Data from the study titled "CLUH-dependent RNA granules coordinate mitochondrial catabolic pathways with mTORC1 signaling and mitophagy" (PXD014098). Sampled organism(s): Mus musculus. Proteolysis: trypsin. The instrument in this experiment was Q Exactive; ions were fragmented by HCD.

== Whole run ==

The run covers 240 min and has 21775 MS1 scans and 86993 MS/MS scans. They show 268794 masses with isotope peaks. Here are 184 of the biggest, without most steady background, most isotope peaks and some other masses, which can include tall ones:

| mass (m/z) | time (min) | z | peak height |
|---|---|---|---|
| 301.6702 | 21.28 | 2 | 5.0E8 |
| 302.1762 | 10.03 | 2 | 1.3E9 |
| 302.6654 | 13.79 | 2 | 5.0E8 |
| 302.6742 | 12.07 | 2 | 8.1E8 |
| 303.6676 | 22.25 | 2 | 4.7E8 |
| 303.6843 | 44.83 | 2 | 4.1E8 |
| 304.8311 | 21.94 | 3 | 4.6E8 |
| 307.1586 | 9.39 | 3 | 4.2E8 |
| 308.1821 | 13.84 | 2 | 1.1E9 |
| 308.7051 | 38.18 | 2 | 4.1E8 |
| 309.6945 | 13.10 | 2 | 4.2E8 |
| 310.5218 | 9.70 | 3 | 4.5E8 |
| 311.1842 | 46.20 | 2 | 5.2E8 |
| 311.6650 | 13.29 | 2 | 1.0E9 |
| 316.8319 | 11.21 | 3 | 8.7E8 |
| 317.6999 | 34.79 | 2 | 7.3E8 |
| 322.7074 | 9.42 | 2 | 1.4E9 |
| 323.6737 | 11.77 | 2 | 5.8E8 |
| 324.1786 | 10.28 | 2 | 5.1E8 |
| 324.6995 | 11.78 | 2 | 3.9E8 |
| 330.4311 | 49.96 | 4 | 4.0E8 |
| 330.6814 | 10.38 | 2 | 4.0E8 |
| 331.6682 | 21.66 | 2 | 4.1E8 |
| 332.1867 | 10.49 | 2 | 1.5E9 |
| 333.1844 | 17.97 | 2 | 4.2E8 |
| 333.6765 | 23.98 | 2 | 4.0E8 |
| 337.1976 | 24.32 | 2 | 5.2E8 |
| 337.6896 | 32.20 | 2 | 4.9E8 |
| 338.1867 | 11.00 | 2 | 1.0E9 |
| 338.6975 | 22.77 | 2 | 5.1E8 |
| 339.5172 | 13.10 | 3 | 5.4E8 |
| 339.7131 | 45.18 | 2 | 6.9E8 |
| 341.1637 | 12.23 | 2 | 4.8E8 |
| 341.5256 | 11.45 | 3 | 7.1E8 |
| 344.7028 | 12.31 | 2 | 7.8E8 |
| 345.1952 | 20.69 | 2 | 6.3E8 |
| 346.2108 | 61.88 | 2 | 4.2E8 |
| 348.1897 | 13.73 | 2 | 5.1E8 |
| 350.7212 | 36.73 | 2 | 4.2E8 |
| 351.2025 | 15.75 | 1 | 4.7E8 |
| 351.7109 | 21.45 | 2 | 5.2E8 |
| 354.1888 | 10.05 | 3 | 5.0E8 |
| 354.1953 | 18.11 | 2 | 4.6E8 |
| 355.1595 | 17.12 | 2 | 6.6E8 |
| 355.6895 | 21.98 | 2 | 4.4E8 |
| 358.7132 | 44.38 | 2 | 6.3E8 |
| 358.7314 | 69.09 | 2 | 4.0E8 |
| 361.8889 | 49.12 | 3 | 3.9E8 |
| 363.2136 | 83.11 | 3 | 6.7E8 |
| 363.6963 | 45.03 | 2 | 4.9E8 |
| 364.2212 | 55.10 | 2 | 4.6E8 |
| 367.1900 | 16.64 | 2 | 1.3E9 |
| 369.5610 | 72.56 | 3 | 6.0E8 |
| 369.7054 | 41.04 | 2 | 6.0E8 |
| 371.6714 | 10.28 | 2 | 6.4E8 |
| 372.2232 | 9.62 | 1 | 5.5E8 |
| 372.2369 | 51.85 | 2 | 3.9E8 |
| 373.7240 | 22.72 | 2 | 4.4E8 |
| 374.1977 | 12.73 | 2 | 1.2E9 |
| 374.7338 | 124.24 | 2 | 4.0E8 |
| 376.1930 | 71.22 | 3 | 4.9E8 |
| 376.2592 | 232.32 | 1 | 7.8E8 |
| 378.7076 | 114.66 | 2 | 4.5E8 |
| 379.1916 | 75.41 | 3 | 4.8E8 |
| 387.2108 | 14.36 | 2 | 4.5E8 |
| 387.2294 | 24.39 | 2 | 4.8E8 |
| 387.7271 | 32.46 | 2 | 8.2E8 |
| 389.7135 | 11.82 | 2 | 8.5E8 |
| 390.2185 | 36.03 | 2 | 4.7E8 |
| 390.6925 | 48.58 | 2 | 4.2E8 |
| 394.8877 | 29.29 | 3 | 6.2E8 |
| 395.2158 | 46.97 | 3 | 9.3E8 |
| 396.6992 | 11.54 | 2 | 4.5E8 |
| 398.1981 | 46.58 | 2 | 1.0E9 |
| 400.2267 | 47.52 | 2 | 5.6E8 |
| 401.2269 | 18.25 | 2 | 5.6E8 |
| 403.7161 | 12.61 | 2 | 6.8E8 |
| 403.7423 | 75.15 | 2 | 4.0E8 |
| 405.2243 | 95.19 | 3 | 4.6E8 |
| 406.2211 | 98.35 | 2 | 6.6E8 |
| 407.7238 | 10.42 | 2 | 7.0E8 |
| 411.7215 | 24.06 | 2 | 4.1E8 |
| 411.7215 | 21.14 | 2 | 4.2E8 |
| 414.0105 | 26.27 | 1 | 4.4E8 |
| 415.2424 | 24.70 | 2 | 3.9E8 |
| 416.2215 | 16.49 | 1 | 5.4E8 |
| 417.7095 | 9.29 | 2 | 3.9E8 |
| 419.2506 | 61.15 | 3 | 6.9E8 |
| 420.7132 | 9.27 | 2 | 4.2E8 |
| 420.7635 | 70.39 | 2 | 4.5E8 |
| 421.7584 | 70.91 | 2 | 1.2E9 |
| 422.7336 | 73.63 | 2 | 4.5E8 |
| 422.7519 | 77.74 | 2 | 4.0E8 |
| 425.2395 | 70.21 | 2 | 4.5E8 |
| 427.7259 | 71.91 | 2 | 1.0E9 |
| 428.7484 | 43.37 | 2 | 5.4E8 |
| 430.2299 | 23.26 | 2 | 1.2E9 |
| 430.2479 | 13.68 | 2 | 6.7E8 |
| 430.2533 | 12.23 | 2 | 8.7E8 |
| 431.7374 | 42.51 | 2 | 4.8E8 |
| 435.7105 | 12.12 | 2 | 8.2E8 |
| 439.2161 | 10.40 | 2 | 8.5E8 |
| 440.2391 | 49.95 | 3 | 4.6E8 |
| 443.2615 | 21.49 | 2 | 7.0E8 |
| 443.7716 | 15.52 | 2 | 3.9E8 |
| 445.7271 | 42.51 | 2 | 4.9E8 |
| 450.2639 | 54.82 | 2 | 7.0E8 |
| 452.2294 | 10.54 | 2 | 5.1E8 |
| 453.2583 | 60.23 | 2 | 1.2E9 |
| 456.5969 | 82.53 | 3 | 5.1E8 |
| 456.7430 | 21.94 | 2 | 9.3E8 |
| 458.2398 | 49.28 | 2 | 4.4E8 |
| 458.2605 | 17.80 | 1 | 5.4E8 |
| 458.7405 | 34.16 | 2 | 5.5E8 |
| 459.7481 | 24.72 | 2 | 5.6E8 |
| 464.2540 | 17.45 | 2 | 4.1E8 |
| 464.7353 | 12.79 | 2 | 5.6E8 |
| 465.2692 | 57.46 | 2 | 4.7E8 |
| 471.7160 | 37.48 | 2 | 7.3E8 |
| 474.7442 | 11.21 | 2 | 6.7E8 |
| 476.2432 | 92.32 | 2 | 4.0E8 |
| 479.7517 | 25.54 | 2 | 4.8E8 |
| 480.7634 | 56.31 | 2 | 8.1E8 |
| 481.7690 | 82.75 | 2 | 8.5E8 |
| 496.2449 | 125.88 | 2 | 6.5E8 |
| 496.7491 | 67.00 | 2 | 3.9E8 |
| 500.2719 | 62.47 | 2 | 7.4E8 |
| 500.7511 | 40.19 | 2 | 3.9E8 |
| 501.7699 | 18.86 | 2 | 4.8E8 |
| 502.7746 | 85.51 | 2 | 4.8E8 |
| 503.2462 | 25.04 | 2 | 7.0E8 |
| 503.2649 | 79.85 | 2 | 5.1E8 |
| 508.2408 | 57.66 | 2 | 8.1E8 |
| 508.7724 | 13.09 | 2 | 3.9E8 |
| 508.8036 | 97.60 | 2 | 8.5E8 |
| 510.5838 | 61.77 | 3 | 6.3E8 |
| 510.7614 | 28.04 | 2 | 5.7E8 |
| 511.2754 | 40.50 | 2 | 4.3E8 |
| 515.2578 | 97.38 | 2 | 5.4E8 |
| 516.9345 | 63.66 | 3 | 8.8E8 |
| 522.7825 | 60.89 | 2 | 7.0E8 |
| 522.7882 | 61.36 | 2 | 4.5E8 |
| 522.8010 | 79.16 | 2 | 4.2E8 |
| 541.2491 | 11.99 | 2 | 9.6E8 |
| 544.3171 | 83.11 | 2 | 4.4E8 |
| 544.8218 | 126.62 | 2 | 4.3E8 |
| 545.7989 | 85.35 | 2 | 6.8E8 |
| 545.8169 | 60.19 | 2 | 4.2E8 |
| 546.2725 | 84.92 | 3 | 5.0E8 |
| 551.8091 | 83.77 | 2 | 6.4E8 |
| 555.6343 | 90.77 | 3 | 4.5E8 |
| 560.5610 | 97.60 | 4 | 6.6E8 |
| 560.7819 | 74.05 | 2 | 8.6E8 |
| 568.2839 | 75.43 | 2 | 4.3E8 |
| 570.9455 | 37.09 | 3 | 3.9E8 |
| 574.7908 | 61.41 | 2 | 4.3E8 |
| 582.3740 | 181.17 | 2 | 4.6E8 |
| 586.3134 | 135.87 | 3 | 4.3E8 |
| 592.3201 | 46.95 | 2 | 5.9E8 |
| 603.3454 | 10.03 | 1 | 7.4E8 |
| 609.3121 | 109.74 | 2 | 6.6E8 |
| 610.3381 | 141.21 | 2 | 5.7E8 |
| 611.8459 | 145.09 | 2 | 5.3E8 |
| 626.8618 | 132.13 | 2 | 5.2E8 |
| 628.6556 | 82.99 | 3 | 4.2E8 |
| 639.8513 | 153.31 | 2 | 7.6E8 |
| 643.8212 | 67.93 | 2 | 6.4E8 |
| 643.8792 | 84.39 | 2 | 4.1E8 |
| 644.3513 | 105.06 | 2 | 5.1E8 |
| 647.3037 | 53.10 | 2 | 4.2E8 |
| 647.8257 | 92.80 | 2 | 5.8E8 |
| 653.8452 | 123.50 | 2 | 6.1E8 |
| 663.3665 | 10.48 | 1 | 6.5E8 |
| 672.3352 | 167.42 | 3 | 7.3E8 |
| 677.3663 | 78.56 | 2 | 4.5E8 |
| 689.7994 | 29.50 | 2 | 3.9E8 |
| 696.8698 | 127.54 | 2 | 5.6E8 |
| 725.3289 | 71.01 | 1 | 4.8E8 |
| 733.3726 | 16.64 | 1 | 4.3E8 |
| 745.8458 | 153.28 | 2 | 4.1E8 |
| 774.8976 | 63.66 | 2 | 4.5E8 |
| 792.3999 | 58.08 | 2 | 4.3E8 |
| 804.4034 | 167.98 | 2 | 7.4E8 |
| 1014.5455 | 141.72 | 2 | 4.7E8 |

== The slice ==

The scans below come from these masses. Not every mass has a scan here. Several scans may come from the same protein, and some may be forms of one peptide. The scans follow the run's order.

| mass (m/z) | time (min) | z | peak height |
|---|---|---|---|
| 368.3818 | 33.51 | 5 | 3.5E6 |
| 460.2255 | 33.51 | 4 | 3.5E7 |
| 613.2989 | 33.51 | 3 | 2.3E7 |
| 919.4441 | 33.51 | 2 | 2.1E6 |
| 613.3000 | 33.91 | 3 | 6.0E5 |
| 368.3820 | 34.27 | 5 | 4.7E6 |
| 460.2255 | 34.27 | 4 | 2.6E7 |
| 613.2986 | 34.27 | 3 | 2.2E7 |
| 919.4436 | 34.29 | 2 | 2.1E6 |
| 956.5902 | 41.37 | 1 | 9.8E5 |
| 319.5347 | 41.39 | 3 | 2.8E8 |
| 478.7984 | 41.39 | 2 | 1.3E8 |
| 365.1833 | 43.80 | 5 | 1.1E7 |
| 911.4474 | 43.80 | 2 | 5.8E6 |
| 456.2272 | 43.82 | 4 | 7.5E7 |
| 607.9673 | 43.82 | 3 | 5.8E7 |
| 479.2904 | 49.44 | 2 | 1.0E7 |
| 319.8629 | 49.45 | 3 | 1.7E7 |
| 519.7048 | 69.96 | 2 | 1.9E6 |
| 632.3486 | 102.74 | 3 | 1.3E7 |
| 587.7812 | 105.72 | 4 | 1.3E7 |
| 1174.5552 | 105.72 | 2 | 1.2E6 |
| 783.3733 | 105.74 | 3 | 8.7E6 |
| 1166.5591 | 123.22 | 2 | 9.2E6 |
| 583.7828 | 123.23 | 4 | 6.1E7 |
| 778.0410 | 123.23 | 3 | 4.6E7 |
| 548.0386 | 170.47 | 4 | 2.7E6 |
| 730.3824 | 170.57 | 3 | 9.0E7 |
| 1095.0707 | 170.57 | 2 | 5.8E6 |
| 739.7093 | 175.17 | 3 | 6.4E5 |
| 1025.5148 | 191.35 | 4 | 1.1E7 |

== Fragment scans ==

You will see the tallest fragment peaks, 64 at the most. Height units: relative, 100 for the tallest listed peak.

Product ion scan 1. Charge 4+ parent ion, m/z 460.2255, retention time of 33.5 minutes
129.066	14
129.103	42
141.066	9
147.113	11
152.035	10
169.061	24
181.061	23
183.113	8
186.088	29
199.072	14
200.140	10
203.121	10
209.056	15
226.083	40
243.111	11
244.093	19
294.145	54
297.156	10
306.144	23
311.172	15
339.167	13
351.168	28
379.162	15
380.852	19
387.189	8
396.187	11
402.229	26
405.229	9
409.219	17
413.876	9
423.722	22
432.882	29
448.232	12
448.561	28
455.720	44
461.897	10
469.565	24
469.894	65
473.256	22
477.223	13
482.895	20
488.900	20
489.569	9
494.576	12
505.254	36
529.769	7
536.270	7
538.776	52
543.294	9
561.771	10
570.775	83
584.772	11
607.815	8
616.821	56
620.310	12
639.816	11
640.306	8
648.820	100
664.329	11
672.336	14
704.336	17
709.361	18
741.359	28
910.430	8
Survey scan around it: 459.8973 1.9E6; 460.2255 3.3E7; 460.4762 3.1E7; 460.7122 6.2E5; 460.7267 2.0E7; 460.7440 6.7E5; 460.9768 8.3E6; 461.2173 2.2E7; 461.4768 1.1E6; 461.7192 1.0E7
Annotation: {"129.10": "y1-18", "147.11": "y1", "186.09": "internal GQ", "226.08": "b2-18", "243.11": "internal GQG", "244.09": "b2", "294.15": "y2", "339.17": "b3-18", "351.17": "y3", "380.85": "y9^3+", "387.19": "y6^2+", "396.19": "b4-18", "413.88": "y10^3+", "423.72": "y7-64^2+", "432.88": "y11^3+", "455.72": "y7^2+", "473.26": "y8-64^2+", "494.58": "y13^3+", "505.25": "y8^2+", "538.78": "y9-64^2+", "561.77": "y9-18^2+", "570.78": "y9^2+", "616.82": "y11-64^2+", "620.31": "y10^2+", "639.82": "y11-18^2+", "640.31": "y11-17^2+", "648.82": "y11^2+", "704.34": "y12-17^2+", "709.36": "y13-64^2+", "741.36": "y13^2+", "910.43": "y7"}
First choice: ENLGQGVMVHRHEGM(ox)K
P(correct): 99%
From: Epoxide hydrolase 1 (Ephx1, Q9D379)

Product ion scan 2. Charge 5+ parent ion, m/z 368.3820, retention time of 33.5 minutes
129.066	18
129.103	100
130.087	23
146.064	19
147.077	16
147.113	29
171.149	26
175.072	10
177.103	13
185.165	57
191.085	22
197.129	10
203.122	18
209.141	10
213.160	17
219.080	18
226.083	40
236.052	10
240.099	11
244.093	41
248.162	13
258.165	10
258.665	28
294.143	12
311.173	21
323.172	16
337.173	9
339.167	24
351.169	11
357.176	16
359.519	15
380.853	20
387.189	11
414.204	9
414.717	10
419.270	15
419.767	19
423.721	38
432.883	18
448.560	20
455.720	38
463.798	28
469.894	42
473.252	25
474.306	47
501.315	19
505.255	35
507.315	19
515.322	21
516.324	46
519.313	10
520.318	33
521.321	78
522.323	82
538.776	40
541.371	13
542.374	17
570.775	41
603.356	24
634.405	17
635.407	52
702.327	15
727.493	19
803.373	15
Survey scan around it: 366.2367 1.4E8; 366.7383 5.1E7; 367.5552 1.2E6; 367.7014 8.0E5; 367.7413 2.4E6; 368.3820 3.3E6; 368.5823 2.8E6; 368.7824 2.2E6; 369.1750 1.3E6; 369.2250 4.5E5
The same neutral mass as scan 1, in a different charge state and at about the same time. Shared peaks include scan 1's y1, y3, y6^2+, y7^2+, y8^2+, y9^2+, y9^3+ and y11^3+.
Annotation: {"129.10": "y1-18", "130.09": "y1-17", "147.11": "y1", "226.08": "b2-18", "244.09": "b2", "337.17": "y8^3+", "339.17": "b3-18", "351.17": "y3", "357.18": "b3", "380.85": "y9^3+", "387.19": "y6^2+", "414.20": "b4", "423.72": "y7-64^2+", "432.88": "y11^3+", "455.72": "y7^2+", "473.25": "y8-64^2+", "505.26": "y8^2+", "538.78": "y9-64^2+", "570.78": "y9^2+"}
First choice: ENLGQGVMVHRHEGM(ox)K
P(correct): 99%
From: Epoxide hydrolase 1 (Ephx1, Q9D379)

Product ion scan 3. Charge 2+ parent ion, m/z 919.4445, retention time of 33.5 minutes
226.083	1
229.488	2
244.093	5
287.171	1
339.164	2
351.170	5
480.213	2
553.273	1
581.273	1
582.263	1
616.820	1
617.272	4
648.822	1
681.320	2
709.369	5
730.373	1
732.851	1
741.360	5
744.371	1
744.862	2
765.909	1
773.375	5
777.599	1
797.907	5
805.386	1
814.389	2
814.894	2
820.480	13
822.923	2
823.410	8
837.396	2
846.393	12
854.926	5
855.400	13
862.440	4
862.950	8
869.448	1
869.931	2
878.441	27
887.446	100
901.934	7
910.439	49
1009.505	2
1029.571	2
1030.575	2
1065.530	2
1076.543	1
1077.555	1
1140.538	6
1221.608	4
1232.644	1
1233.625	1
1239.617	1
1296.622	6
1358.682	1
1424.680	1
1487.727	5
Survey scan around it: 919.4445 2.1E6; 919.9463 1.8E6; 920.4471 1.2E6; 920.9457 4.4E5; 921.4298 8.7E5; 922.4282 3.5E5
Same neutral mass as scan 1, at another charge and at about the same time. The peaks in common include scan 1's b2, y3, y7, y11^2+ and y13^2+.
Annotation: {"226.08": "b2-18", "244.09": "b2", "287.17": "y3-64", "339.16": "b3-18", "351.17": "y3", "480.21": "y4", "553.27": "y5-64", "581.27": "b6-18", "582.26": "b6-17", "616.82": "y11-64^2+", "617.27": "y5", "648.82": "y11^2+", "681.32": "b7-17", "732.85": "y13-17^2+", "741.36": "y13^2+", "744.37": "b13^2+", "765.91": "y14-64^2+", "773.38": "y6", "797.91": "y14^2+", "822.92": "y15-64^2+", "837.40": "b15-18^2+", "846.39": "b15^2+", "854.93": "y15^2+", "887.45": "precursor-64^2+", "910.44": "y7", "1009.51": "y8", "1065.53": "b10", "1076.54": "y9-64", "1077.56": "y9-64 isotope", "1140.54": "y9", "1221.61": "b11", "1232.64": "y11-64", "1239.62": "y10", "1296.62": "y11", "1358.68": "b12", "1424.68": "y12", "1487.73": "b13"}
First choice: ENLGQGVMVHRHEGM(ox)K
P(correct): 99%
From: Epoxide hydrolase 1 (Ephx1, Q9D379)

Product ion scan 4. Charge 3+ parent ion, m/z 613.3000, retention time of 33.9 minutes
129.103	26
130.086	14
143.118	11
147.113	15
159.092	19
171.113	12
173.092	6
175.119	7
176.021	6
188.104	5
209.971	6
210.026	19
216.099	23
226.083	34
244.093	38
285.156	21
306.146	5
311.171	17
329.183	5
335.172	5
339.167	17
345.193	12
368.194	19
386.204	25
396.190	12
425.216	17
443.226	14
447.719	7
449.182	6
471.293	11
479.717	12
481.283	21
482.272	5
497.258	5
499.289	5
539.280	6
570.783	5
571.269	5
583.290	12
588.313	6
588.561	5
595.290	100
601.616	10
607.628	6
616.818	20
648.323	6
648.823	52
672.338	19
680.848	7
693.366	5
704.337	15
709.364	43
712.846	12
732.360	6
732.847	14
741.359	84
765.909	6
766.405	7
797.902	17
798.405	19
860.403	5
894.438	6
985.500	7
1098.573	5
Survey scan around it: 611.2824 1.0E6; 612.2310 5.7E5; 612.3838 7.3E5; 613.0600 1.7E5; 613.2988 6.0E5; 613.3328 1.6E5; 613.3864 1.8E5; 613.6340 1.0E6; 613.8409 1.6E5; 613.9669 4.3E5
The same neutral mass as scan 3, in a different charge state and at about the same time. A modification may sit on another residue here, which would move the fragments between the two sites. The peaks in common include scan 3's b2, y11^2+, y13^2+ and y14^2+.
Annotation: {"129.10": "y1-18", "130.09": "y1-17", "147.11": "y1", "216.10": "a2", "226.08": "b2-18", "244.09": "b2", "285.16": "internal NLG", "329.18": "a3", "335.17": "y3", "339.17": "b3-18", "396.19": "b4-18", "447.72": "y7^2+", "497.26": "y8^2+", "607.63": "precursor-17^3+", "616.82": "y11-64^2+", "648.82": "y11^2+", "680.85": "y12-64^2+", "704.34": "y12-17^2+", "709.36": "y13-64^2+", "712.85": "y12^2+", "732.36": "y13-18^2+", "732.85": "y13-17^2+", "741.36": "y13^2+", "797.90": "y14^2+", "798.41": "y14^2+ isotope", "894.44": "y7"}
First choice: ENLGQGVM(ox)VHRHEGMK
P(correct): 99%
From: Epoxide hydrolase 1 (Ephx1, Q9D379)

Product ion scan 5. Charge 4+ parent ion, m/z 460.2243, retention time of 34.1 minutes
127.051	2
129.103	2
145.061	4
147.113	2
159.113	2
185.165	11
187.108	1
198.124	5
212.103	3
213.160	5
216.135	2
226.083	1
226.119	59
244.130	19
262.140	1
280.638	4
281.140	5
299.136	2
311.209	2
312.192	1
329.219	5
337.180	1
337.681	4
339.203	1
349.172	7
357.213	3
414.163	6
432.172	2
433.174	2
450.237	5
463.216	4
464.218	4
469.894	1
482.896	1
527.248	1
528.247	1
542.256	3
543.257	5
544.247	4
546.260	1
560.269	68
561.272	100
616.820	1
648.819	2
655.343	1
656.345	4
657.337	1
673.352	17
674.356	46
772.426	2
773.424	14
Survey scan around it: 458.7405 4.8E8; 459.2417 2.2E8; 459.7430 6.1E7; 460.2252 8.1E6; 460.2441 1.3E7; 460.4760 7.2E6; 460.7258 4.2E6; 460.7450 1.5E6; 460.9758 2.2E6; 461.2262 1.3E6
Annotation: {"129.10": "y1-18", "147.11": "y1", "226.08": "b2-18", "464.22": "y4", "542.26": "b5", "616.82": "y11-64^2+", "648.82": "y11^2+"}
First choice: ENLGQGVM(ox)VHRHEGMK
P(correct): 50%
Could also be: ENLGQGVMVHRHEGM(ox)K (5%)
From: Epoxide hydrolase 1 (Ephx1, Q9D379), if the peptide is right
Likely also present: GSVLPNSDK/2 at m/z 458.74, with b2 145.06, b3 244.13, y2 262.14, y3 349.17, b4 357.21, y4 463.22, y5 560.27, b7 655.34, y6 673.35

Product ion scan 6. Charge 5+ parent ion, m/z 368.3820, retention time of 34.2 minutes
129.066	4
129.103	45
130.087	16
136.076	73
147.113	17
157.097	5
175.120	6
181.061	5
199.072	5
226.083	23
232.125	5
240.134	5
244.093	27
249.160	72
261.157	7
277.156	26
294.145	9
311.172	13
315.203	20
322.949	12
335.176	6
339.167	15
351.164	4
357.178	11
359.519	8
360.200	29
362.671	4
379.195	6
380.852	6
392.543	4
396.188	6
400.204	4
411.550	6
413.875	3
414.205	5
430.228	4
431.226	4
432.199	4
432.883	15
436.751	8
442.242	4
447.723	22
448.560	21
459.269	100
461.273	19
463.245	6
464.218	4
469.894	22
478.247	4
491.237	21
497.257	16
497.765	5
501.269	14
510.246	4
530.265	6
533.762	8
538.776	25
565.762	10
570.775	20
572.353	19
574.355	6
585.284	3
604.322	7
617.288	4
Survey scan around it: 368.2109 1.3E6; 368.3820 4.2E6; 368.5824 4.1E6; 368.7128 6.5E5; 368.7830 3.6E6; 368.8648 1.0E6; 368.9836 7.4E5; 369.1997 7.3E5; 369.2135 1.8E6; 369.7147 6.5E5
Same precursor as scan 2. A modification may sit on another residue here, which would move the fragments between the two sites. Shared peaks include scan 2's b2, b3, y1, y9^2+, y9^3+ and y11^3+.
Annotation: {"129.10": "y1-18", "130.09": "y1-17", "147.11": "y1", "226.08": "b2-18", "244.09": "b2", "335.18": "y3", "339.17": "b3-18", "357.18": "b3", "379.20": "y6^2+", "380.85": "y9^3+", "396.19": "b4-18", "413.88": "y10^3+", "431.23": "internal HRH", "432.88": "y11^3+", "447.72": "y7^2+", "464.22": "y4", "497.26": "y8^2+", "538.78": "y9-64^2+", "570.78": "y9^2+"}
First choice: ENLGQGVM(ox)VHRHEGMK
P(correct): 99%
From: Epoxide hydrolase 1 (Ephx1, Q9D379)

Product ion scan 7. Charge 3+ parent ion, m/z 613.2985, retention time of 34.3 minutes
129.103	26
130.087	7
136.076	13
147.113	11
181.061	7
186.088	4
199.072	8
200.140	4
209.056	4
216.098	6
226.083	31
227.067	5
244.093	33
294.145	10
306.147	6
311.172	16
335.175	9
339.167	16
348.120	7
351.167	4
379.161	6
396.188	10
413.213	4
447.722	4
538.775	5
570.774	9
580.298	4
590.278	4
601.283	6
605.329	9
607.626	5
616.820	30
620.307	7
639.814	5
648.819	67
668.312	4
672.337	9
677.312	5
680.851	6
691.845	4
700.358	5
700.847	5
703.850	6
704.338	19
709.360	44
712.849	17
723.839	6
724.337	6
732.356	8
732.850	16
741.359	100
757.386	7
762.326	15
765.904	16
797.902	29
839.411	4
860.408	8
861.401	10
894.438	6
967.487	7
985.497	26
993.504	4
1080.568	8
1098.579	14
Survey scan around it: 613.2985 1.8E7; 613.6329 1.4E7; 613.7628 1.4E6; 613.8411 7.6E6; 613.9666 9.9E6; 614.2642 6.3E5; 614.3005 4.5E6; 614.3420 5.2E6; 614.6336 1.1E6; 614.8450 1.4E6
Same neutral mass as scan 2, at another charge. A modification may sit on another residue here, which would move the fragments between the two sites. The peaks in common include scan 2's b2, y1 and y9^2+.
Annotation: {"129.10": "y1-18", "130.09": "y1-17", "147.11": "y1", "186.09": "internal GQ", "216.10": "a2", "226.08": "b2-18", "227.07": "b2-17", "244.09": "b2", "335.18": "y3", "339.17": "b3-18", "396.19": "b4-18", "413.21": "internal NLGQ", "447.72": "y7^2+", "538.78": "y9-64^2+", "570.77": "y9^2+", "601.28": "y5", "607.63": "precursor-17^3+", "616.82": "y11-64^2+", "620.31": "y10^2+", "639.81": "y11-18^2+", "648.82": "y11^2+", "680.85": "y12-64^2+", "703.85": "y12-18^2+", "704.34": "y12-17^2+", "709.36": "y13-64^2+", "712.85": "y12^2+", "732.36": "y13-18^2+", "732.85": "y13-17^2+", "741.36": "y13^2+", "765.90": "y14-64^2+", "797.90": "y14^2+", "894.44": "y7", "993.50": "y8"}
First choice: ENLGQGVM(ox)VHRHEGMK
P(correct): 99%
From: Epoxide hydrolase 1 (Ephx1, Q9D379)
Likely also present: KLGGPQEEQIK/2 at m/z 613.84, with b9 967.49, y9 985.50, b10 1080.57, y10 1098.58

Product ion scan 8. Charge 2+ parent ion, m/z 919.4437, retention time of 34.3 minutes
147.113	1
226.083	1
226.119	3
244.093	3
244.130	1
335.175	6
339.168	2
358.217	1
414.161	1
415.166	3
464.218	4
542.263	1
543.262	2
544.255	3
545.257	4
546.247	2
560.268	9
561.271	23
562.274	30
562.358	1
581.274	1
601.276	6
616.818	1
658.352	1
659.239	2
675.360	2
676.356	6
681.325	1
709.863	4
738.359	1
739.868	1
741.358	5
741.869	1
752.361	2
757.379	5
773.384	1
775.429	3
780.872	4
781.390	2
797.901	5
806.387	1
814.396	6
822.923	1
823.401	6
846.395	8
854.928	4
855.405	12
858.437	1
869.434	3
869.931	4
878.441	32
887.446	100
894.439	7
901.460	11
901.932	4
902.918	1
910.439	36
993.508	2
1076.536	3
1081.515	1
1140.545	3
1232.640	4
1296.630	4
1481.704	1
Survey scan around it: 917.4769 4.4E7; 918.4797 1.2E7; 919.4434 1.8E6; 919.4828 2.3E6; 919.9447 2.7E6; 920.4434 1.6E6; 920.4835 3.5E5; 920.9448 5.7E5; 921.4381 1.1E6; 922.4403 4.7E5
The same neutral mass as scan 1, in a different charge state. A modification may sit on another residue here, which would move the fragments between the two sites. The peaks in common include that scan's b2, y1 and y13^2+.
Annotation: {"147.11": "y1", "226.08": "b2-18", "244.09": "b2", "335.18": "y3", "339.17": "b3-18", "464.22": "y4", "542.26": "b5", "560.27": "internal HRHE", "581.27": "b6-18", "601.28": "y5", "681.33": "b7-17", "741.36": "y13^2+", "752.36": "b13^2+", "757.38": "y6", "780.87": "b14^2+", "781.39": "b8-64", "797.90": "y14^2+", "822.92": "y15-64^2+", "846.40": "b15^2+", "854.93": "y15^2+", "887.45": "precursor-64^2+", "894.44": "y7", "910.44": "precursor-18^2+", "993.51": "y8", "1081.52": "b10", "1140.55": "y9", "1232.64": "y11-64", "1296.63": "y11", "1481.70": "y13"}
First choice: ENLGQGVM(ox)VHRHEGMK
P(correct): 99%
From: Epoxide hydrolase 1 (Ephx1, Q9D379)

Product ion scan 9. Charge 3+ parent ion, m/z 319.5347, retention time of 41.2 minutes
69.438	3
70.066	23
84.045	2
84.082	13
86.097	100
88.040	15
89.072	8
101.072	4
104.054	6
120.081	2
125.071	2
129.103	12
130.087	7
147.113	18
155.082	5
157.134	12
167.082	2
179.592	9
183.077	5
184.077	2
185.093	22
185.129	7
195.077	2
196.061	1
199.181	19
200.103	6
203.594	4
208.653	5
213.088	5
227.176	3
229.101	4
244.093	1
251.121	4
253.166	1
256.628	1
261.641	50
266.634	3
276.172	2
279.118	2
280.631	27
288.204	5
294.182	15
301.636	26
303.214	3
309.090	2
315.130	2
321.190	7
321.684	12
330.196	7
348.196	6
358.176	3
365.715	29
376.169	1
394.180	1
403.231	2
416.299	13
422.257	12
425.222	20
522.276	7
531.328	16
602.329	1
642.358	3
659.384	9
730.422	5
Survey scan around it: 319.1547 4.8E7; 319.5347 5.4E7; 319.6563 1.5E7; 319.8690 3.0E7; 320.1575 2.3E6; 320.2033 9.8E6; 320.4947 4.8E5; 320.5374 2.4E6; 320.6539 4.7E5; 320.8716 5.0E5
Annotation: {"84.05": "imm. Q-17", "84.08": "imm. K-17", "86.10": "imm. L/I", "88.04": "imm. D", "101.07": "imm. Q", "129.10": "y1-18", "130.09": "y1-17", "147.11": "y1", "157.13": "internal LA-28", "185.13": "internal LA", "199.18": "a2", "200.10": "internal AQ", "208.65": "y3^2+", "227.18": "b2", "244.09": "internal QD", "303.21": "y2", "315.13": "internal AQD", "321.19": "y5-18^2+", "321.68": "y5-17^2+", "330.20": "y5^2+", "365.72": "y6^2+", "416.30": "y3", "422.26": "y7^2+", "531.33": "y4", "642.36": "y5-17", "659.38": "y5", "730.42": "y6"}
First choice: LLAQDIRK
P(correct): 99%
From: Epoxide hydrolase 1 (Ephx1, Q9D379)

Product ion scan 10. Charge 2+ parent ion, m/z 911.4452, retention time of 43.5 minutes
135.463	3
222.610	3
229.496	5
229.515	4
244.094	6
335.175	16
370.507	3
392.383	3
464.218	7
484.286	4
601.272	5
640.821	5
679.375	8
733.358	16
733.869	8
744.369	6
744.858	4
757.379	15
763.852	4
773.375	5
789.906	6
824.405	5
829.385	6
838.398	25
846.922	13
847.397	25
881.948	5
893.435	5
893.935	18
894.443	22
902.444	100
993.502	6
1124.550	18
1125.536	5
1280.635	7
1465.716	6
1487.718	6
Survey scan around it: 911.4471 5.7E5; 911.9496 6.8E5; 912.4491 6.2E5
Relative to scan 8, this peptide measures about 16.00 Da lighter. The peaks in common include that scan's b2, y3, y4, y5, y6, y7 and y8. Shifted by that mass, divided by the ion's charge: scan 8's b13^2+ to 744.37, b15^2+ to 838.40, y9 to 1124.55, y11 to 1280.64, y13 to 1465.72.
Annotation: {"244.09": "b2", "335.18": "y3", "464.22": "y4", "601.27": "y5", "640.82": "y11^2+", "733.36": "y13^2+", "744.37": "b13^2+", "757.38": "y6", "789.91": "y14^2+", "829.39": "b8", "838.40": "b15^2+", "846.92": "y15^2+", "894.44": "y7", "902.44": "precursor-18^2+", "993.50": "y8", "1124.55": "y9", "1280.64": "y11", "1465.72": "y13", "1487.72": "b13"}
First choice: ENLGQGVMVHRHEGMK
P(correct): 99%
From: Epoxide hydrolase 1 (Ephx1, Q9D379)

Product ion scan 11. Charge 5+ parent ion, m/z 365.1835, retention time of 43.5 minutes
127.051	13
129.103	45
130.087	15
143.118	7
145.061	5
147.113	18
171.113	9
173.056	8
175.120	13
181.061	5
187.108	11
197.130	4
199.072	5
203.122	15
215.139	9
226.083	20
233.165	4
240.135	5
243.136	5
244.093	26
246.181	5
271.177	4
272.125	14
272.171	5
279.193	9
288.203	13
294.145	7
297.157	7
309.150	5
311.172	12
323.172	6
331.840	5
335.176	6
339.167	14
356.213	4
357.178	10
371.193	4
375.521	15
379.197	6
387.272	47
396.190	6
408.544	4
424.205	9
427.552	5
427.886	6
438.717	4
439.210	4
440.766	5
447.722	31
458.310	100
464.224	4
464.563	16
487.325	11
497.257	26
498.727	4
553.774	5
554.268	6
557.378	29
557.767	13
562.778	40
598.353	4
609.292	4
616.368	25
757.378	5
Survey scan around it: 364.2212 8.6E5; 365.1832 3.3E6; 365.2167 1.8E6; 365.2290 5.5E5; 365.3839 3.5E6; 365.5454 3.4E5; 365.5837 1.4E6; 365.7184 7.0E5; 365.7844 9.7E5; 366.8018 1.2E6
The same neutral mass as scan 10, at another charge and at about the same time. Shared peaks include that scan's b2, y3, y4 and y6.
Annotation: {"129.10": "y1-18", "130.09": "y1-17", "147.11": "y1", "226.08": "b2-18", "244.09": "b2", "331.84": "y8^3+", "335.18": "y3", "339.17": "b3-18", "357.18": "b3", "375.52": "y9^3+", "379.20": "y6^2+", "396.19": "b4-18", "408.54": "y10^3+", "427.55": "y11^3+", "427.89": "y11^3+ isotope", "438.72": "y7-18^2+", "439.21": "y7-17^2+", "447.72": "y7^2+", "464.22": "y4", "497.26": "y8^2+", "553.77": "y9-18^2+", "554.27": "y9-17^2+", "562.78": "y9^2+", "757.38": "y6"}
First choice: ENLGQGVMVHRHEGMK
P(correct): 99%
From: Epoxide hydrolase 1 (Ephx1, Q9D379)

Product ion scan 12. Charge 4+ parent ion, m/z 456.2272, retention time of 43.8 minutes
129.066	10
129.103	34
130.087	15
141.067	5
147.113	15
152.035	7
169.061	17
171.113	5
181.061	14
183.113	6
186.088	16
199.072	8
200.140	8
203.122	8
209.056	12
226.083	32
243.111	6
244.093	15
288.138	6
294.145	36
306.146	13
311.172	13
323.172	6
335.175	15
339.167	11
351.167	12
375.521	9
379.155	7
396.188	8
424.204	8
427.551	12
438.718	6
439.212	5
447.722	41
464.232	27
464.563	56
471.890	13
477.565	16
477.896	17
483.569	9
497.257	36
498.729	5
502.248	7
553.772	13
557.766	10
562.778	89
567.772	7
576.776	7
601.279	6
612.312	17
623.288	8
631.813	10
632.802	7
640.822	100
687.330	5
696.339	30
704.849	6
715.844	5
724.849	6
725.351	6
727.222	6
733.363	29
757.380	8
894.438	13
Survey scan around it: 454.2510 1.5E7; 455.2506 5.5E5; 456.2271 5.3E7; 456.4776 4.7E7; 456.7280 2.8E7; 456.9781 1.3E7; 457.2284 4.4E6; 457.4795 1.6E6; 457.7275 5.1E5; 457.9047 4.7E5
Same neutral mass as scan 11, at another charge and at about the same time. Shared peaks include that scan's y1, y3, y6, y7^2+, y8^2+, y9^2+, y9^3+ and y11^3+.
Annotation: {"129.10": "y1-18", "130.09": "y1-17", "147.11": "y1", "171.11": "internal LG", "186.09": "internal GQ", "226.08": "b2-18", "243.11": "internal GQG", "244.09": "b2", "288.14": "internal GVM", "335.18": "y3", "339.17": "b3-18", "375.52": "y9^3+", "396.19": "b4-18", "427.55": "y11^3+", "438.72": "y7-18^2+", "439.21": "y7-17^2+", "447.72": "y7^2+", "497.26": "y8^2+", "553.77": "y9-18^2+", "562.78": "y9^2+", "601.28": "y5", "612.31": "y10^2+", "631.81": "y11-18^2+", "640.82": "y11^2+", "696.34": "y12-17^2+", "704.85": "y12^2+", "724.85": "y13-17^2+", "725.35": "y13-17^2+ isotope", "733.36": "y13^2+", "757.38": "y6", "894.44": "y7"}
First choice: ENLGQGVMVHRHEGMK
P(correct): 99%
From: Epoxide hydrolase 1 (Ephx1, Q9D379)

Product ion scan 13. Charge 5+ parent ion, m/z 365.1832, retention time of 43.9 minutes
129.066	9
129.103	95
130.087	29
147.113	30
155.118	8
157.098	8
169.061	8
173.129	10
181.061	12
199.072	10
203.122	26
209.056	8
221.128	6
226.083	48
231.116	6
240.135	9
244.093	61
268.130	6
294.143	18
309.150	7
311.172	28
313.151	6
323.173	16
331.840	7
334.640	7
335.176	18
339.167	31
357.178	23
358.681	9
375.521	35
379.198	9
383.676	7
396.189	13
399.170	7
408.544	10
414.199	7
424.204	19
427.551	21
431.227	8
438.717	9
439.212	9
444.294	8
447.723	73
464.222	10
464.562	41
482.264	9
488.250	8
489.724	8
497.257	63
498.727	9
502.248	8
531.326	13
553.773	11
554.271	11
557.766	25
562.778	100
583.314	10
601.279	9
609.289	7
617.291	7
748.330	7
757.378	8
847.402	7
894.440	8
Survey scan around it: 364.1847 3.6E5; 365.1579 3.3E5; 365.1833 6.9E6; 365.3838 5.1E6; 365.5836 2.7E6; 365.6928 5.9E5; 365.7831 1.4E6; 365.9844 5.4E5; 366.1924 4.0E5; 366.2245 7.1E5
The same neutral mass as scan 12, in a different charge state and at about the same time. The peaks in common include that scan's y5, y6, y7, y7^2+, y8^2+, y9^2+, y9^3+ and y11^3+.
Annotation: {"129.10": "y1-18", "130.09": "y1-17", "147.11": "y1", "157.10": "internal GV", "203.12": "internal VM-28", "226.08": "b2-18", "231.12": "internal VM", "244.09": "b2", "331.84": "y8^3+", "335.18": "y3", "339.17": "b3-18", "357.18": "b3", "375.52": "y9^3+", "396.19": "b4-18", "408.54": "y10^3+", "414.20": "b4", "427.55": "y11^3+", "431.23": "internal HRH", "438.72": "y7-18^2+", "439.21": "y7-17^2+", "447.72": "y7^2+", "464.22": "y4", "488.25": "y8-18^2+", "497.26": "y8^2+", "553.77": "y9-18^2+", "554.27": "y9-18^2+ isotope", "562.78": "y9^2+", "601.28": "y5", "757.38": "y6", "894.44": "y7"}
First choice: ENLGQGVMVHRHEGMK
P(correct): 99%
From: Epoxide hydrolase 1 (Ephx1, Q9D379)

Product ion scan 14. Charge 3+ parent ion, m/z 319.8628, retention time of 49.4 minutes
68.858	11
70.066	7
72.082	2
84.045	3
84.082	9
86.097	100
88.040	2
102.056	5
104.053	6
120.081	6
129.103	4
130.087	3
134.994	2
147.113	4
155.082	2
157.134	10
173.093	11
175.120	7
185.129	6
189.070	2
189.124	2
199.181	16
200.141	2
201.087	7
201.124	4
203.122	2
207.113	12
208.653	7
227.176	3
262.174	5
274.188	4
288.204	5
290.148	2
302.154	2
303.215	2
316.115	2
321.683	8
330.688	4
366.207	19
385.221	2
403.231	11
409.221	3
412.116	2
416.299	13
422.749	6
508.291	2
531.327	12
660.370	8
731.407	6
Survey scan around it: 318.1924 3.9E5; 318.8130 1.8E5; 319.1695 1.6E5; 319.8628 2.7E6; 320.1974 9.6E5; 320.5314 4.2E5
Relative to scan 9, this peptide measures about 0.98 Da heavier. Recurring here: scan 9's b2, y1, y2, y3, y3^2+ and y4. Shifted by that mass, divided by the ion's charge: scan 9's y5 to 660.37, y5^2+ to 330.69, y6 to 731.41, y6^2+ to 366.21, y7^2+ to 422.75.
Annotation: {"84.08": "imm. K-17", "86.10": "imm. L/I", "88.04": "imm. D", "129.10": "y1-18", "130.09": "y1-17", "147.11": "y1", "157.13": "internal LA-28", "173.09": "internal AQ(deam)-28", "185.13": "internal LA", "199.18": "a2", "200.14": "y3-17^2+", "201.09": "internal AQ(deam)", "208.65": "y3^2+", "227.18": "b2", "303.22": "y2", "316.12": "internal AQ(deam)D", "321.68": "y5-18^2+", "330.69": "y5^2+", "366.21": "y6^2+", "385.22": "internal DIR", "416.30": "y3", "422.75": "y7^2+", "531.33": "y4", "660.37": "y5", "731.41": "y6"}
First choice: LLAQ(deam)DIRK
P(correct): 99%
From: Epoxide hydrolase 1 (Ephx1, Q9D379)

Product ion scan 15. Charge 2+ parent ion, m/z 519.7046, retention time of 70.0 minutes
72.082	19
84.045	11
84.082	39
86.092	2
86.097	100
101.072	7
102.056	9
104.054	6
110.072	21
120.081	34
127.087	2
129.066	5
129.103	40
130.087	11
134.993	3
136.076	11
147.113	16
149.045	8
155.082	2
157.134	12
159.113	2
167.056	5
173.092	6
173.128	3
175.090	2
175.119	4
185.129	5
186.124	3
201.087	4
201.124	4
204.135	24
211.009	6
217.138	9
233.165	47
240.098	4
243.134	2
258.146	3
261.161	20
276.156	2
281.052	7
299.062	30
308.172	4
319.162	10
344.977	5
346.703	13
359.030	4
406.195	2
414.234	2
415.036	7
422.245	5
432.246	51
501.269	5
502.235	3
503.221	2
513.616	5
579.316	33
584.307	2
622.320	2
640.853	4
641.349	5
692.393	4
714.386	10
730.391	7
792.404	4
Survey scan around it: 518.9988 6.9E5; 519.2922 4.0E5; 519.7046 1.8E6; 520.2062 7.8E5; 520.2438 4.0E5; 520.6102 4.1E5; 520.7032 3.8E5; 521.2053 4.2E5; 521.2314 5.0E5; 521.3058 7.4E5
Annotation: nothing assigned
First choice: no peptide assigned

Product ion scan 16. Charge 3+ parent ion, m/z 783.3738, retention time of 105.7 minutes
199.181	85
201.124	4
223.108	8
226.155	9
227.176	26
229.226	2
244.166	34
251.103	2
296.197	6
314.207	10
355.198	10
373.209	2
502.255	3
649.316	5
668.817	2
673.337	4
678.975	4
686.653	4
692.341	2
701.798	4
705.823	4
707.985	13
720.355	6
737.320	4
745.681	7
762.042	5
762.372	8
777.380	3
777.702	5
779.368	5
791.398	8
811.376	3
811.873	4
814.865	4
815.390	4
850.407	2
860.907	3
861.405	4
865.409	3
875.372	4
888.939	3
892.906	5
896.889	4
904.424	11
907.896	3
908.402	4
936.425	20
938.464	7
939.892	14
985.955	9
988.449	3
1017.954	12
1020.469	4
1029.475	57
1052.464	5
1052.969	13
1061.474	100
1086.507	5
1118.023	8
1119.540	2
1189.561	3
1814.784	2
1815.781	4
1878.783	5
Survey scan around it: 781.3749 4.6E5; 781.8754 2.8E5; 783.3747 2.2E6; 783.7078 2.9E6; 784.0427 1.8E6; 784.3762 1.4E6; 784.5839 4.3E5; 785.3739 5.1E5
Annotation: {"199.18": "a2", "201.12": "internal IS", "223.11": "internal SY-28", "226.16": "y2-18", "227.18": "b2", "244.17": "y2", "251.10": "internal SY", "296.20": "b3-18", "314.21": "b3", "355.20": "y3-18", "373.21": "y3", "502.26": "y4", "649.32": "y5", "673.34": "y12^2+", "678.98": "y17^3+", "705.82": "b12^2+", "707.99": "y18^3+", "720.36": "y6", "745.68": "y19^3+", "762.04": "precursor-64^3+", "762.37": "precursor-64^3+ isotope", "777.38": "precursor-18^3+", "777.70": "precursor-17^3+", "779.37": "b13^2+", "791.40": "y7", "811.38": "y14^2+", "811.87": "y14^2+ isotope", "814.87": "b14^2+", "850.41": "b15^2+", "860.91": "y15-64^2+", "861.41": "y15-64^2+ isotope", "892.91": "y15^2+", "904.42": "y16-64^2+", "936.43": "y16^2+", "938.46": "y8", "985.96": "y17-64^2+", "988.45": "b17^2+", "1017.95": "y17^2+", "1029.48": "y18-64^2+", "1052.46": "y18-18^2+", "1052.97": "b18^2+", "1061.47": "y18^2+", "1118.02": "y19^2+", "1189.56": "y11"}
First choice: LISYSYM(ox)ERGGHFAAFEEPK
P(correct): 99%
From: Epoxide hydrolase 1 (Ephx1, Q9D379)

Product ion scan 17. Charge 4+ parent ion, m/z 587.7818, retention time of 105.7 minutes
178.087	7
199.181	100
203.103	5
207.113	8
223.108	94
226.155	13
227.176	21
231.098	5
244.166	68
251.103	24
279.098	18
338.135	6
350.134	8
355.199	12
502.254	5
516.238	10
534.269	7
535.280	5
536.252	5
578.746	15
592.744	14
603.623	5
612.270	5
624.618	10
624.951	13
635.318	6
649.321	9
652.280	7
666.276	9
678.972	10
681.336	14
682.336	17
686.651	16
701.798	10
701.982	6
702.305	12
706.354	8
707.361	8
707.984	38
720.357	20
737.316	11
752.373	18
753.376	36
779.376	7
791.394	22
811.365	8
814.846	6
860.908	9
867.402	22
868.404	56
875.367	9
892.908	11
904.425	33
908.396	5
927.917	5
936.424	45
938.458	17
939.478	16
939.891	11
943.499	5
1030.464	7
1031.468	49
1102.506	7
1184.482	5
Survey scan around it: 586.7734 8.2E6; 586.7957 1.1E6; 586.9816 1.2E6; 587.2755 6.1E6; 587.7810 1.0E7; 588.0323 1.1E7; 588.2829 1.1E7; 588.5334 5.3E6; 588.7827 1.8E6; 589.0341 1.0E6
Same neutral mass as scan 16, at another charge and at about the same time. The peaks in common include that scan's y5, y6, y7, y8, y15^2+, y16^2+, y17^3+ and y18^3+.
Annotation: {"199.18": "a2", "226.16": "y2-18", "227.18": "b2", "244.17": "y2", "338.14": "internal SYS", "355.20": "y3-18", "502.25": "y4", "624.62": "y16^3+", "624.95": "y16^3+ isotope", "649.32": "y5", "678.97": "y17^3+", "707.98": "y18^3+", "720.36": "y6", "791.39": "y7", "860.91": "y15-64^2+", "892.91": "y15^2+", "904.43": "y16-64^2+", "927.92": "y16-17^2+", "936.42": "y16^2+", "938.46": "y8"}
First choice: LISYSYM(ox)ERGGHFAAFEEPK
P(correct): 99%
From: Epoxide hydrolase 1 (Ephx1, Q9D379)
Likely also present: AAYDAFNSWK/2 at m/z 586.77, with y4 534.27, y5 681.34, y6 752.37, y7 867.40, y8 1030.46

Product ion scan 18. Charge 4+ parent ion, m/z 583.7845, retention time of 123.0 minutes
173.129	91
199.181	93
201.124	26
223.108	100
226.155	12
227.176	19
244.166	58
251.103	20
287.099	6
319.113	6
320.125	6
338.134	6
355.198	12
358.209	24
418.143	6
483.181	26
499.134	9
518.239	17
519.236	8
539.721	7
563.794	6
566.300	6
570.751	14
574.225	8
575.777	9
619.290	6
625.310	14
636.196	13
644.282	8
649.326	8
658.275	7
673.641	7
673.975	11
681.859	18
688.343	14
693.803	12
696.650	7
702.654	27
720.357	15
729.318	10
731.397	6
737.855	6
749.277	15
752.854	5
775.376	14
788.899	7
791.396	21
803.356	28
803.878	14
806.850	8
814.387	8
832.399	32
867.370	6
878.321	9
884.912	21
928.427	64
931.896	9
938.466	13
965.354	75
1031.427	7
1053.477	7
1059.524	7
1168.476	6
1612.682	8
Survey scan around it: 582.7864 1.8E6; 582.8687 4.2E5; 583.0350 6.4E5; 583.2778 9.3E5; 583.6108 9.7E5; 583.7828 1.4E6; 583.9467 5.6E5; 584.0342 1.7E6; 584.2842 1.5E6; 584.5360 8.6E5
Relative to scan 17, this peptide measures about 15.99 Da lighter. Shared peaks include that scan's b2, y2, y5, y6, y7 and y8. Shifted by that mass, divided by the ion's charge: scan 17's y15^2+ to 884.91, y16^2+ to 928.43, y16^3+ to 619.29, y17^3+ to 673.64, y18^3+ to 702.65.
Annotation: {"199.18": "a2", "226.16": "y2-18", "227.18": "b2", "244.17": "y2", "320.13": "internal SYS-18", "338.13": "internal SYS", "355.20": "y3-18", "619.29": "y16^3+", "649.33": "y5", "673.64": "y17^3+", "673.98": "y17^3+ isotope", "702.65": "y18^3+", "720.36": "y6", "737.86": "y13^2+", "791.40": "y7", "884.91": "y15^2+", "928.43": "y16^2+", "938.47": "y8", "1053.48": "y18^2+"}
First choice: LISYSYMERGGHFAAFEEPK
P(correct): 99%
From: Epoxide hydrolase 1 (Ephx1, Q9D379)

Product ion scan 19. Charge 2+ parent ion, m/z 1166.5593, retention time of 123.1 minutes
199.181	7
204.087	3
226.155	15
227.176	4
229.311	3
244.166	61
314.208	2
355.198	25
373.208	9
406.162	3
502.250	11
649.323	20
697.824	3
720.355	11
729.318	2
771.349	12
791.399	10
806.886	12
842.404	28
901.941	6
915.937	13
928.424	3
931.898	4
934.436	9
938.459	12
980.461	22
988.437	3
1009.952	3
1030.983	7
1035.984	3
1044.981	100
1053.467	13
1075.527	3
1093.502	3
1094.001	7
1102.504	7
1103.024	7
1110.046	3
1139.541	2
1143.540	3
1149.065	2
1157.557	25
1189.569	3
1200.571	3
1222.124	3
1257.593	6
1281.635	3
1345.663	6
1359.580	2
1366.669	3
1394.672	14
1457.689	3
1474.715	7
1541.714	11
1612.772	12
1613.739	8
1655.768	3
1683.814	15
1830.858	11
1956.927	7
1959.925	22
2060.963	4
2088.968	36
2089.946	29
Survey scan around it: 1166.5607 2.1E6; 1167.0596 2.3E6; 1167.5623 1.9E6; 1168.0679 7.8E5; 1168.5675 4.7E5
Same neutral mass as scan 18, in a different charge state and at about the same time. Shared peaks include scan 18's b2, y2, y5, y6, y7, y8, y16^2+ and y18^2+.
Annotation: {"199.18": "a2", "226.16": "y2-18", "227.18": "b2", "244.17": "y2", "314.21": "b3", "355.20": "y3-18", "373.21": "y3", "406.16": "internal FEE", "502.25": "y4", "649.32": "y5", "697.82": "b12^2+", "720.36": "y6", "771.35": "b13^2+", "791.40": "y7", "806.89": "b14^2+", "842.40": "b15^2+", "915.94": "b16^2+", "928.42": "y16^2+", "938.46": "y8", "980.46": "b17^2+", "1009.95": "y17^2+", "1035.98": "b18-18^2+", "1044.98": "b18^2+", "1053.47": "y18^2+", "1075.53": "y9", "1093.50": "b19^2+", "1094.00": "b19^2+ isotope", "1143.54": "b9", "1157.56": "precursor-18^2+", "1189.57": "y11", "1200.57": "b10", "1257.59": "b11", "1345.66": "y12", "1366.67": "a12", "1394.67": "b12", "1457.69": "y13-17", "1474.72": "y13", "1541.71": "b13", "1612.77": "b14", "1683.81": "b15", "1830.86": "b16", "1959.93": "b17", "2060.96": "a18", "2088.97": "b18"}
First choice: LISYSYMERGGHFAAFEEPK
P(correct): 99%
From: Epoxide hydrolase 1 (Ephx1, Q9D379)

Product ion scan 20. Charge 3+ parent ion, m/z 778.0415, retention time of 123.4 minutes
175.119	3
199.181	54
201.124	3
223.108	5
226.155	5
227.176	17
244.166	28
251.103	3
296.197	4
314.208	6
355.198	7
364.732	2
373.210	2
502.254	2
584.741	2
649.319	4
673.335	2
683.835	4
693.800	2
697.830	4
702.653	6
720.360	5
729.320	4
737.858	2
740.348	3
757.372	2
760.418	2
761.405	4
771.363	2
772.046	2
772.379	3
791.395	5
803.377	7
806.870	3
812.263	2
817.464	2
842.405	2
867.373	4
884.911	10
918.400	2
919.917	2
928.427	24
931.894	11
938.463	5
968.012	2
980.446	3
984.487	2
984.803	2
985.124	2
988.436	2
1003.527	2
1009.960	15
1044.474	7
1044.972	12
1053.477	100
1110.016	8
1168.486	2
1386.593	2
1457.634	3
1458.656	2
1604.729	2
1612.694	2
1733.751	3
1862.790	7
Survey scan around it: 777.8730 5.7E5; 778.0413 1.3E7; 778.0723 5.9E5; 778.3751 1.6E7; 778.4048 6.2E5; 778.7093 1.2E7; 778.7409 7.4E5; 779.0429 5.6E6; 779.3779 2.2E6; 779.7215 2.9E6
Same neutral mass as scan 19, in a different charge state and at about the same time. Shared peaks include that scan's y4, y5, y6, y7, y8, y16^2+, y17^2+ and y18^2+.
Annotation: {"199.18": "a2", "201.12": "internal IS", "223.11": "internal SY-28", "226.16": "y2-18", "227.18": "b2", "244.17": "y2", "251.10": "internal SY", "296.20": "b3-18", "314.21": "b3", "355.20": "y3-18", "373.21": "y3", "502.25": "y4", "649.32": "y5", "673.34": "y12^2+", "697.83": "b12^2+", "702.65": "y18^3+", "720.36": "y6", "737.86": "y13^2+", "740.35": "y19^3+", "771.36": "b13^2+", "772.05": "precursor-18^3+", "772.38": "precursor-18^3+ isotope", "791.40": "y7", "803.38": "y14^2+", "842.41": "b15^2+", "884.91": "y15^2+", "919.92": "y16-17^2+", "928.43": "y16^2+", "938.46": "y8", "980.45": "b17^2+", "1009.96": "y17^2+", "1044.47": "y18-18^2+", "1044.97": "b18^2+", "1053.48": "y18^2+", "1110.02": "y19^2+"}
First choice: LISYSYMERGGHFAAFEEPK
P(correct): 99%
From: Epoxide hydrolase 1 (Ephx1, Q9D379)

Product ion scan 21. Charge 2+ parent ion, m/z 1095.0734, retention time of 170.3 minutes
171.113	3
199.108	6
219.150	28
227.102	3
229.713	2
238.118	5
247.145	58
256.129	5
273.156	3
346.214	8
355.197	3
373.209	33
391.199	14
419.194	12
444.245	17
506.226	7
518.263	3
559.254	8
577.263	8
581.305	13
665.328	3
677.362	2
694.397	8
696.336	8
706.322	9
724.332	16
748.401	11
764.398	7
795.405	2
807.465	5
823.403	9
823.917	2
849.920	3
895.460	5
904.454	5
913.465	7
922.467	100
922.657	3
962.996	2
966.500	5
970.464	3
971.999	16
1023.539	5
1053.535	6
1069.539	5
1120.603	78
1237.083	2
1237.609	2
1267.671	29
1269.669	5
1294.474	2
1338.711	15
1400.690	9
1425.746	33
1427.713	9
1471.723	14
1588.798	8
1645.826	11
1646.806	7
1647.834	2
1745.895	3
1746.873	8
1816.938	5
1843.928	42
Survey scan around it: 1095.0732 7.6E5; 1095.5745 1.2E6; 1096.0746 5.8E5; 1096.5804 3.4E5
Annotation: {"171.11": "internal PT-28", "199.11": "internal PT", "219.15": "a2", "227.10": "internal PE", "238.12": "internal PTG-18", "247.15": "b2", "256.13": "internal PTG", "346.21": "b3", "355.20": "y3-18", "373.21": "y3", "419.19": "internal PTGY", "444.25": "y4", "506.23": "internal PTGYS", "577.26": "internal PTGYSA", "581.31": "y5", "677.36": "y6-17", "694.40": "y6", "764.40": "b7", "807.47": "y7", "904.45": "b9-18", "913.47": "y17-18^2+", "922.47": "b9", "963.00": "y18-18^2+", "972.00": "y18^2+", "1023.54": "y9", "1069.54": "b10", "1120.60": "y10", "1267.67": "y11", "1338.71": "y12", "1425.75": "y13", "1588.80": "y14", "1645.83": "y15", "1745.90": "b16", "1746.87": "y16", "1816.94": "b17", "1843.93": "y17"}
First choice: VFVPTGYSAFPSEILHAPEK
P(correct): 99%
From: Epoxide hydrolase 1 (Ephx1, Q9D379)

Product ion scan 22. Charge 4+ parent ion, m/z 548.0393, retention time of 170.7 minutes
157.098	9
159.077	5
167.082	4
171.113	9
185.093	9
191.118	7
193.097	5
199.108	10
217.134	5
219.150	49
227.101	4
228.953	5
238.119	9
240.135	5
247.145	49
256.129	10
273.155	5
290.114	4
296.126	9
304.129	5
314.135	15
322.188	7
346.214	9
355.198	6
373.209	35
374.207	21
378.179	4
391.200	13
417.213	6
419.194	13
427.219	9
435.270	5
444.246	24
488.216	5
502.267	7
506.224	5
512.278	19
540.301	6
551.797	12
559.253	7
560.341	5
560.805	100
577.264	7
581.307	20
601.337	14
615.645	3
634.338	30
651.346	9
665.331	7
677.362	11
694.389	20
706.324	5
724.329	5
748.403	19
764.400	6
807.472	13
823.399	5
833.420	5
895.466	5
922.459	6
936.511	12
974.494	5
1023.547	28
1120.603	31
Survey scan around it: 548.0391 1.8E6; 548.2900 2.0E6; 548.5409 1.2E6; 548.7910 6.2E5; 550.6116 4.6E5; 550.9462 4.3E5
Same neutral mass as scan 21, at another charge and at about the same time. Shared peaks include scan 21's b9, y3, y4, y5, y6, y7, y9 and y10.
Annotation: {"157.10": "internal PS-28", "159.08": "internal TG", "167.08": "internal PS-18", "171.11": "internal PT-28", "185.09": "internal PS", "199.11": "internal PT", "219.15": "a2", "227.10": "internal PE", "238.12": "internal PTG-18", "247.15": "b2", "256.13": "internal PTG", "296.13": "internal PSE-18", "314.14": "internal PSE", "322.19": "internal LHA", "346.21": "b3", "355.20": "y3-18", "373.21": "y3", "374.21": "y10^3+", "419.19": "internal PTGY", "427.22": "y4-17", "435.27": "internal ILHA", "444.25": "y4", "506.22": "internal PTGYS", "512.28": "y9^2+", "540.30": "internal PSEIL", "551.80": "y10-18^2+", "560.81": "y10^2+", "577.26": "internal PTGYSA", "581.31": "y5", "601.34": "b6", "634.34": "y11^2+", "677.36": "y6-17", "694.39": "y6", "764.40": "b7", "807.47": "y7", "833.42": "b8-18", "922.46": "b9", "936.51": "y8", "1023.55": "y9", "1120.60": "y10"}
First choice: VFVPTGYSAFPSEILHAPEK
P(correct): 99%
From: Epoxide hydrolase 1 (Ephx1, Q9D379)

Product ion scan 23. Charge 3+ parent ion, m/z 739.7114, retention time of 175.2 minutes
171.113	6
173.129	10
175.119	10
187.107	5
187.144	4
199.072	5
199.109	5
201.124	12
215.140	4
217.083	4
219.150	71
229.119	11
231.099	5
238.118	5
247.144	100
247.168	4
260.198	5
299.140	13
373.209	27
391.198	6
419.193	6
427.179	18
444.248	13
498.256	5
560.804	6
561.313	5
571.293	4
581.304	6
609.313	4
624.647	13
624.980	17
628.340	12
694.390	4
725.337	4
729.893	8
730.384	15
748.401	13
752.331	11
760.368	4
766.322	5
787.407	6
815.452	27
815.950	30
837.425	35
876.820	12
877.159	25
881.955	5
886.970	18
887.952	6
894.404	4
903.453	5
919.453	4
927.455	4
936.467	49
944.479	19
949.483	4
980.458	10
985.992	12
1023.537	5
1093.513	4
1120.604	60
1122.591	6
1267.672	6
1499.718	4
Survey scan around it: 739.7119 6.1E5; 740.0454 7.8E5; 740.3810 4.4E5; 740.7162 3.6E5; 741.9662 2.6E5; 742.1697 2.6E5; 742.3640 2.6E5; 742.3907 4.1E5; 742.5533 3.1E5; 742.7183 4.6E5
Against scan 21, the neutral mass is about 27.98 Da heavier. The peaks in common include scan 21's b2, y3, y4, y5, y6, y9, y10 and y11. Shifted by that mass, divided by the ion's charge: that scan's y18^2+ to 985.99.
Annotation: {"171.11": "internal PT-28", "187.11": "y3^2+", "199.07": "internal SE-18", "199.11": "internal PT", "217.08": "internal SE", "219.15": "a2", "247.14": "b2", "373.21": "y3", "419.19": "internal PTGY", "444.25": "y4", "560.80": "y10^2+", "581.30": "y5", "624.65": "y17^3+", "624.98": "y17^3+ isotope", "694.39": "y6", "837.43": "y15^2+", "887.95": "y16^2+", "927.46": "y17-18^2+", "936.47": "y17^2+", "985.99": "y18^2+", "1023.54": "y9", "1120.60": "y10", "1267.67": "y11"}
First choice: VFVPTGYS(fo)AFPSEILHAPEK
P(correct): 80%
Could also be: VFVPT(fo)GYSAFPSEILHAPEK (5%)
From: Epoxide hydrolase 1 (Ephx1, Q9D379)

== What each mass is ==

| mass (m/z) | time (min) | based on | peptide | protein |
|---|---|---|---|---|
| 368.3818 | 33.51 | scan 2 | ENLGQGVMVHRHEGM(ox)K | Ephx1 |
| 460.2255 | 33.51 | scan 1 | ENLGQGVMVHRHEGM(ox)K | Ephx1 |
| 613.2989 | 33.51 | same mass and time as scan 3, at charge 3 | ENLGQGVMVHRHEGM(ox)K | Ephx1 |
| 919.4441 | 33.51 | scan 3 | ENLGQGVMVHRHEGM(ox)K | Ephx1 |
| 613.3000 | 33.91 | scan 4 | ENLGQGVM(ox)VHRHEGMK | Ephx1 |
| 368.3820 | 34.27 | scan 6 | ENLGQGVM(ox)VHRHEGMK | Ephx1 |
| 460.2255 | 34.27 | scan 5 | ENLGQGVM(ox)VHRHEGMK (uncertain) | Ephx1, if the peptide is right |
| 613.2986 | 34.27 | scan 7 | ENLGQGVM(ox)VHRHEGMK | Ephx1 |
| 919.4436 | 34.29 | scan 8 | ENLGQGVM(ox)VHRHEGMK | Ephx1 |
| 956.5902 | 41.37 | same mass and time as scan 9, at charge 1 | LLAQDIRK | Ephx1 |
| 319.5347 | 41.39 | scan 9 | LLAQDIRK | Ephx1 |
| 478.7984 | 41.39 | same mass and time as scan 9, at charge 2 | LLAQDIRK | Ephx1 |
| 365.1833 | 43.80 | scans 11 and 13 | ENLGQGVMVHRHEGMK | Ephx1 |
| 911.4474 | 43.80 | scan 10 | ENLGQGVMVHRHEGMK | Ephx1 |
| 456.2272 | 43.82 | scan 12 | ENLGQGVMVHRHEGMK | Ephx1 |
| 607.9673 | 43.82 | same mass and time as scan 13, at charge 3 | ENLGQGVMVHRHEGMK | Ephx1 |
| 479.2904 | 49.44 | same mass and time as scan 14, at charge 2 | LLAQ(deam)DIRK | Ephx1 |
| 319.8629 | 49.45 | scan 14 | LLAQ(deam)DIRK | Ephx1 |
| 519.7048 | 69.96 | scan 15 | unknown | - |
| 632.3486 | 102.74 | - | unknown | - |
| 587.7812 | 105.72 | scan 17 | LISYSYM(ox)ERGGHFAAFEEPK | Ephx1 |
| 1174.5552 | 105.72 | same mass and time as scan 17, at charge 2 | LISYSYM(ox)ERGGHFAAFEEPK | Ephx1 |
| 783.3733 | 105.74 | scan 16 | LISYSYM(ox)ERGGHFAAFEEPK | Ephx1 |
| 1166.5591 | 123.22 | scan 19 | LISYSYMERGGHFAAFEEPK | Ephx1 |
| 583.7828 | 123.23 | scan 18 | LISYSYMERGGHFAAFEEPK | Ephx1 |
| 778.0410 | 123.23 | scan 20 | LISYSYMERGGHFAAFEEPK | Ephx1 |
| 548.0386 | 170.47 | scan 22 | VFVPTGYSAFPSEILHAPEK | Ephx1 |
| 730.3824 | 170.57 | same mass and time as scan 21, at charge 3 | VFVPTGYSAFPSEILHAPEK | Ephx1 |
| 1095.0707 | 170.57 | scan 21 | VFVPTGYSAFPSEILHAPEK | Ephx1 |
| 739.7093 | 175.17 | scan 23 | VFVPTGYS(fo)AFPSEILHAPEK (site uncertain) | Ephx1 |
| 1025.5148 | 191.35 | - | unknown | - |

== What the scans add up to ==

- Scans 1, 2, 3, 4, 6, 7, 8, 9, 10, 11, 12, 13, 14, 16, 17, 18, 19, 20, 21, 22 and 23: 4 peptides of Epoxide hydrolase 1 (Ephx1, Q9D379). These scans cover residues 376-411 and 420-447 of its 455 residues. Scan 5 may belong here too.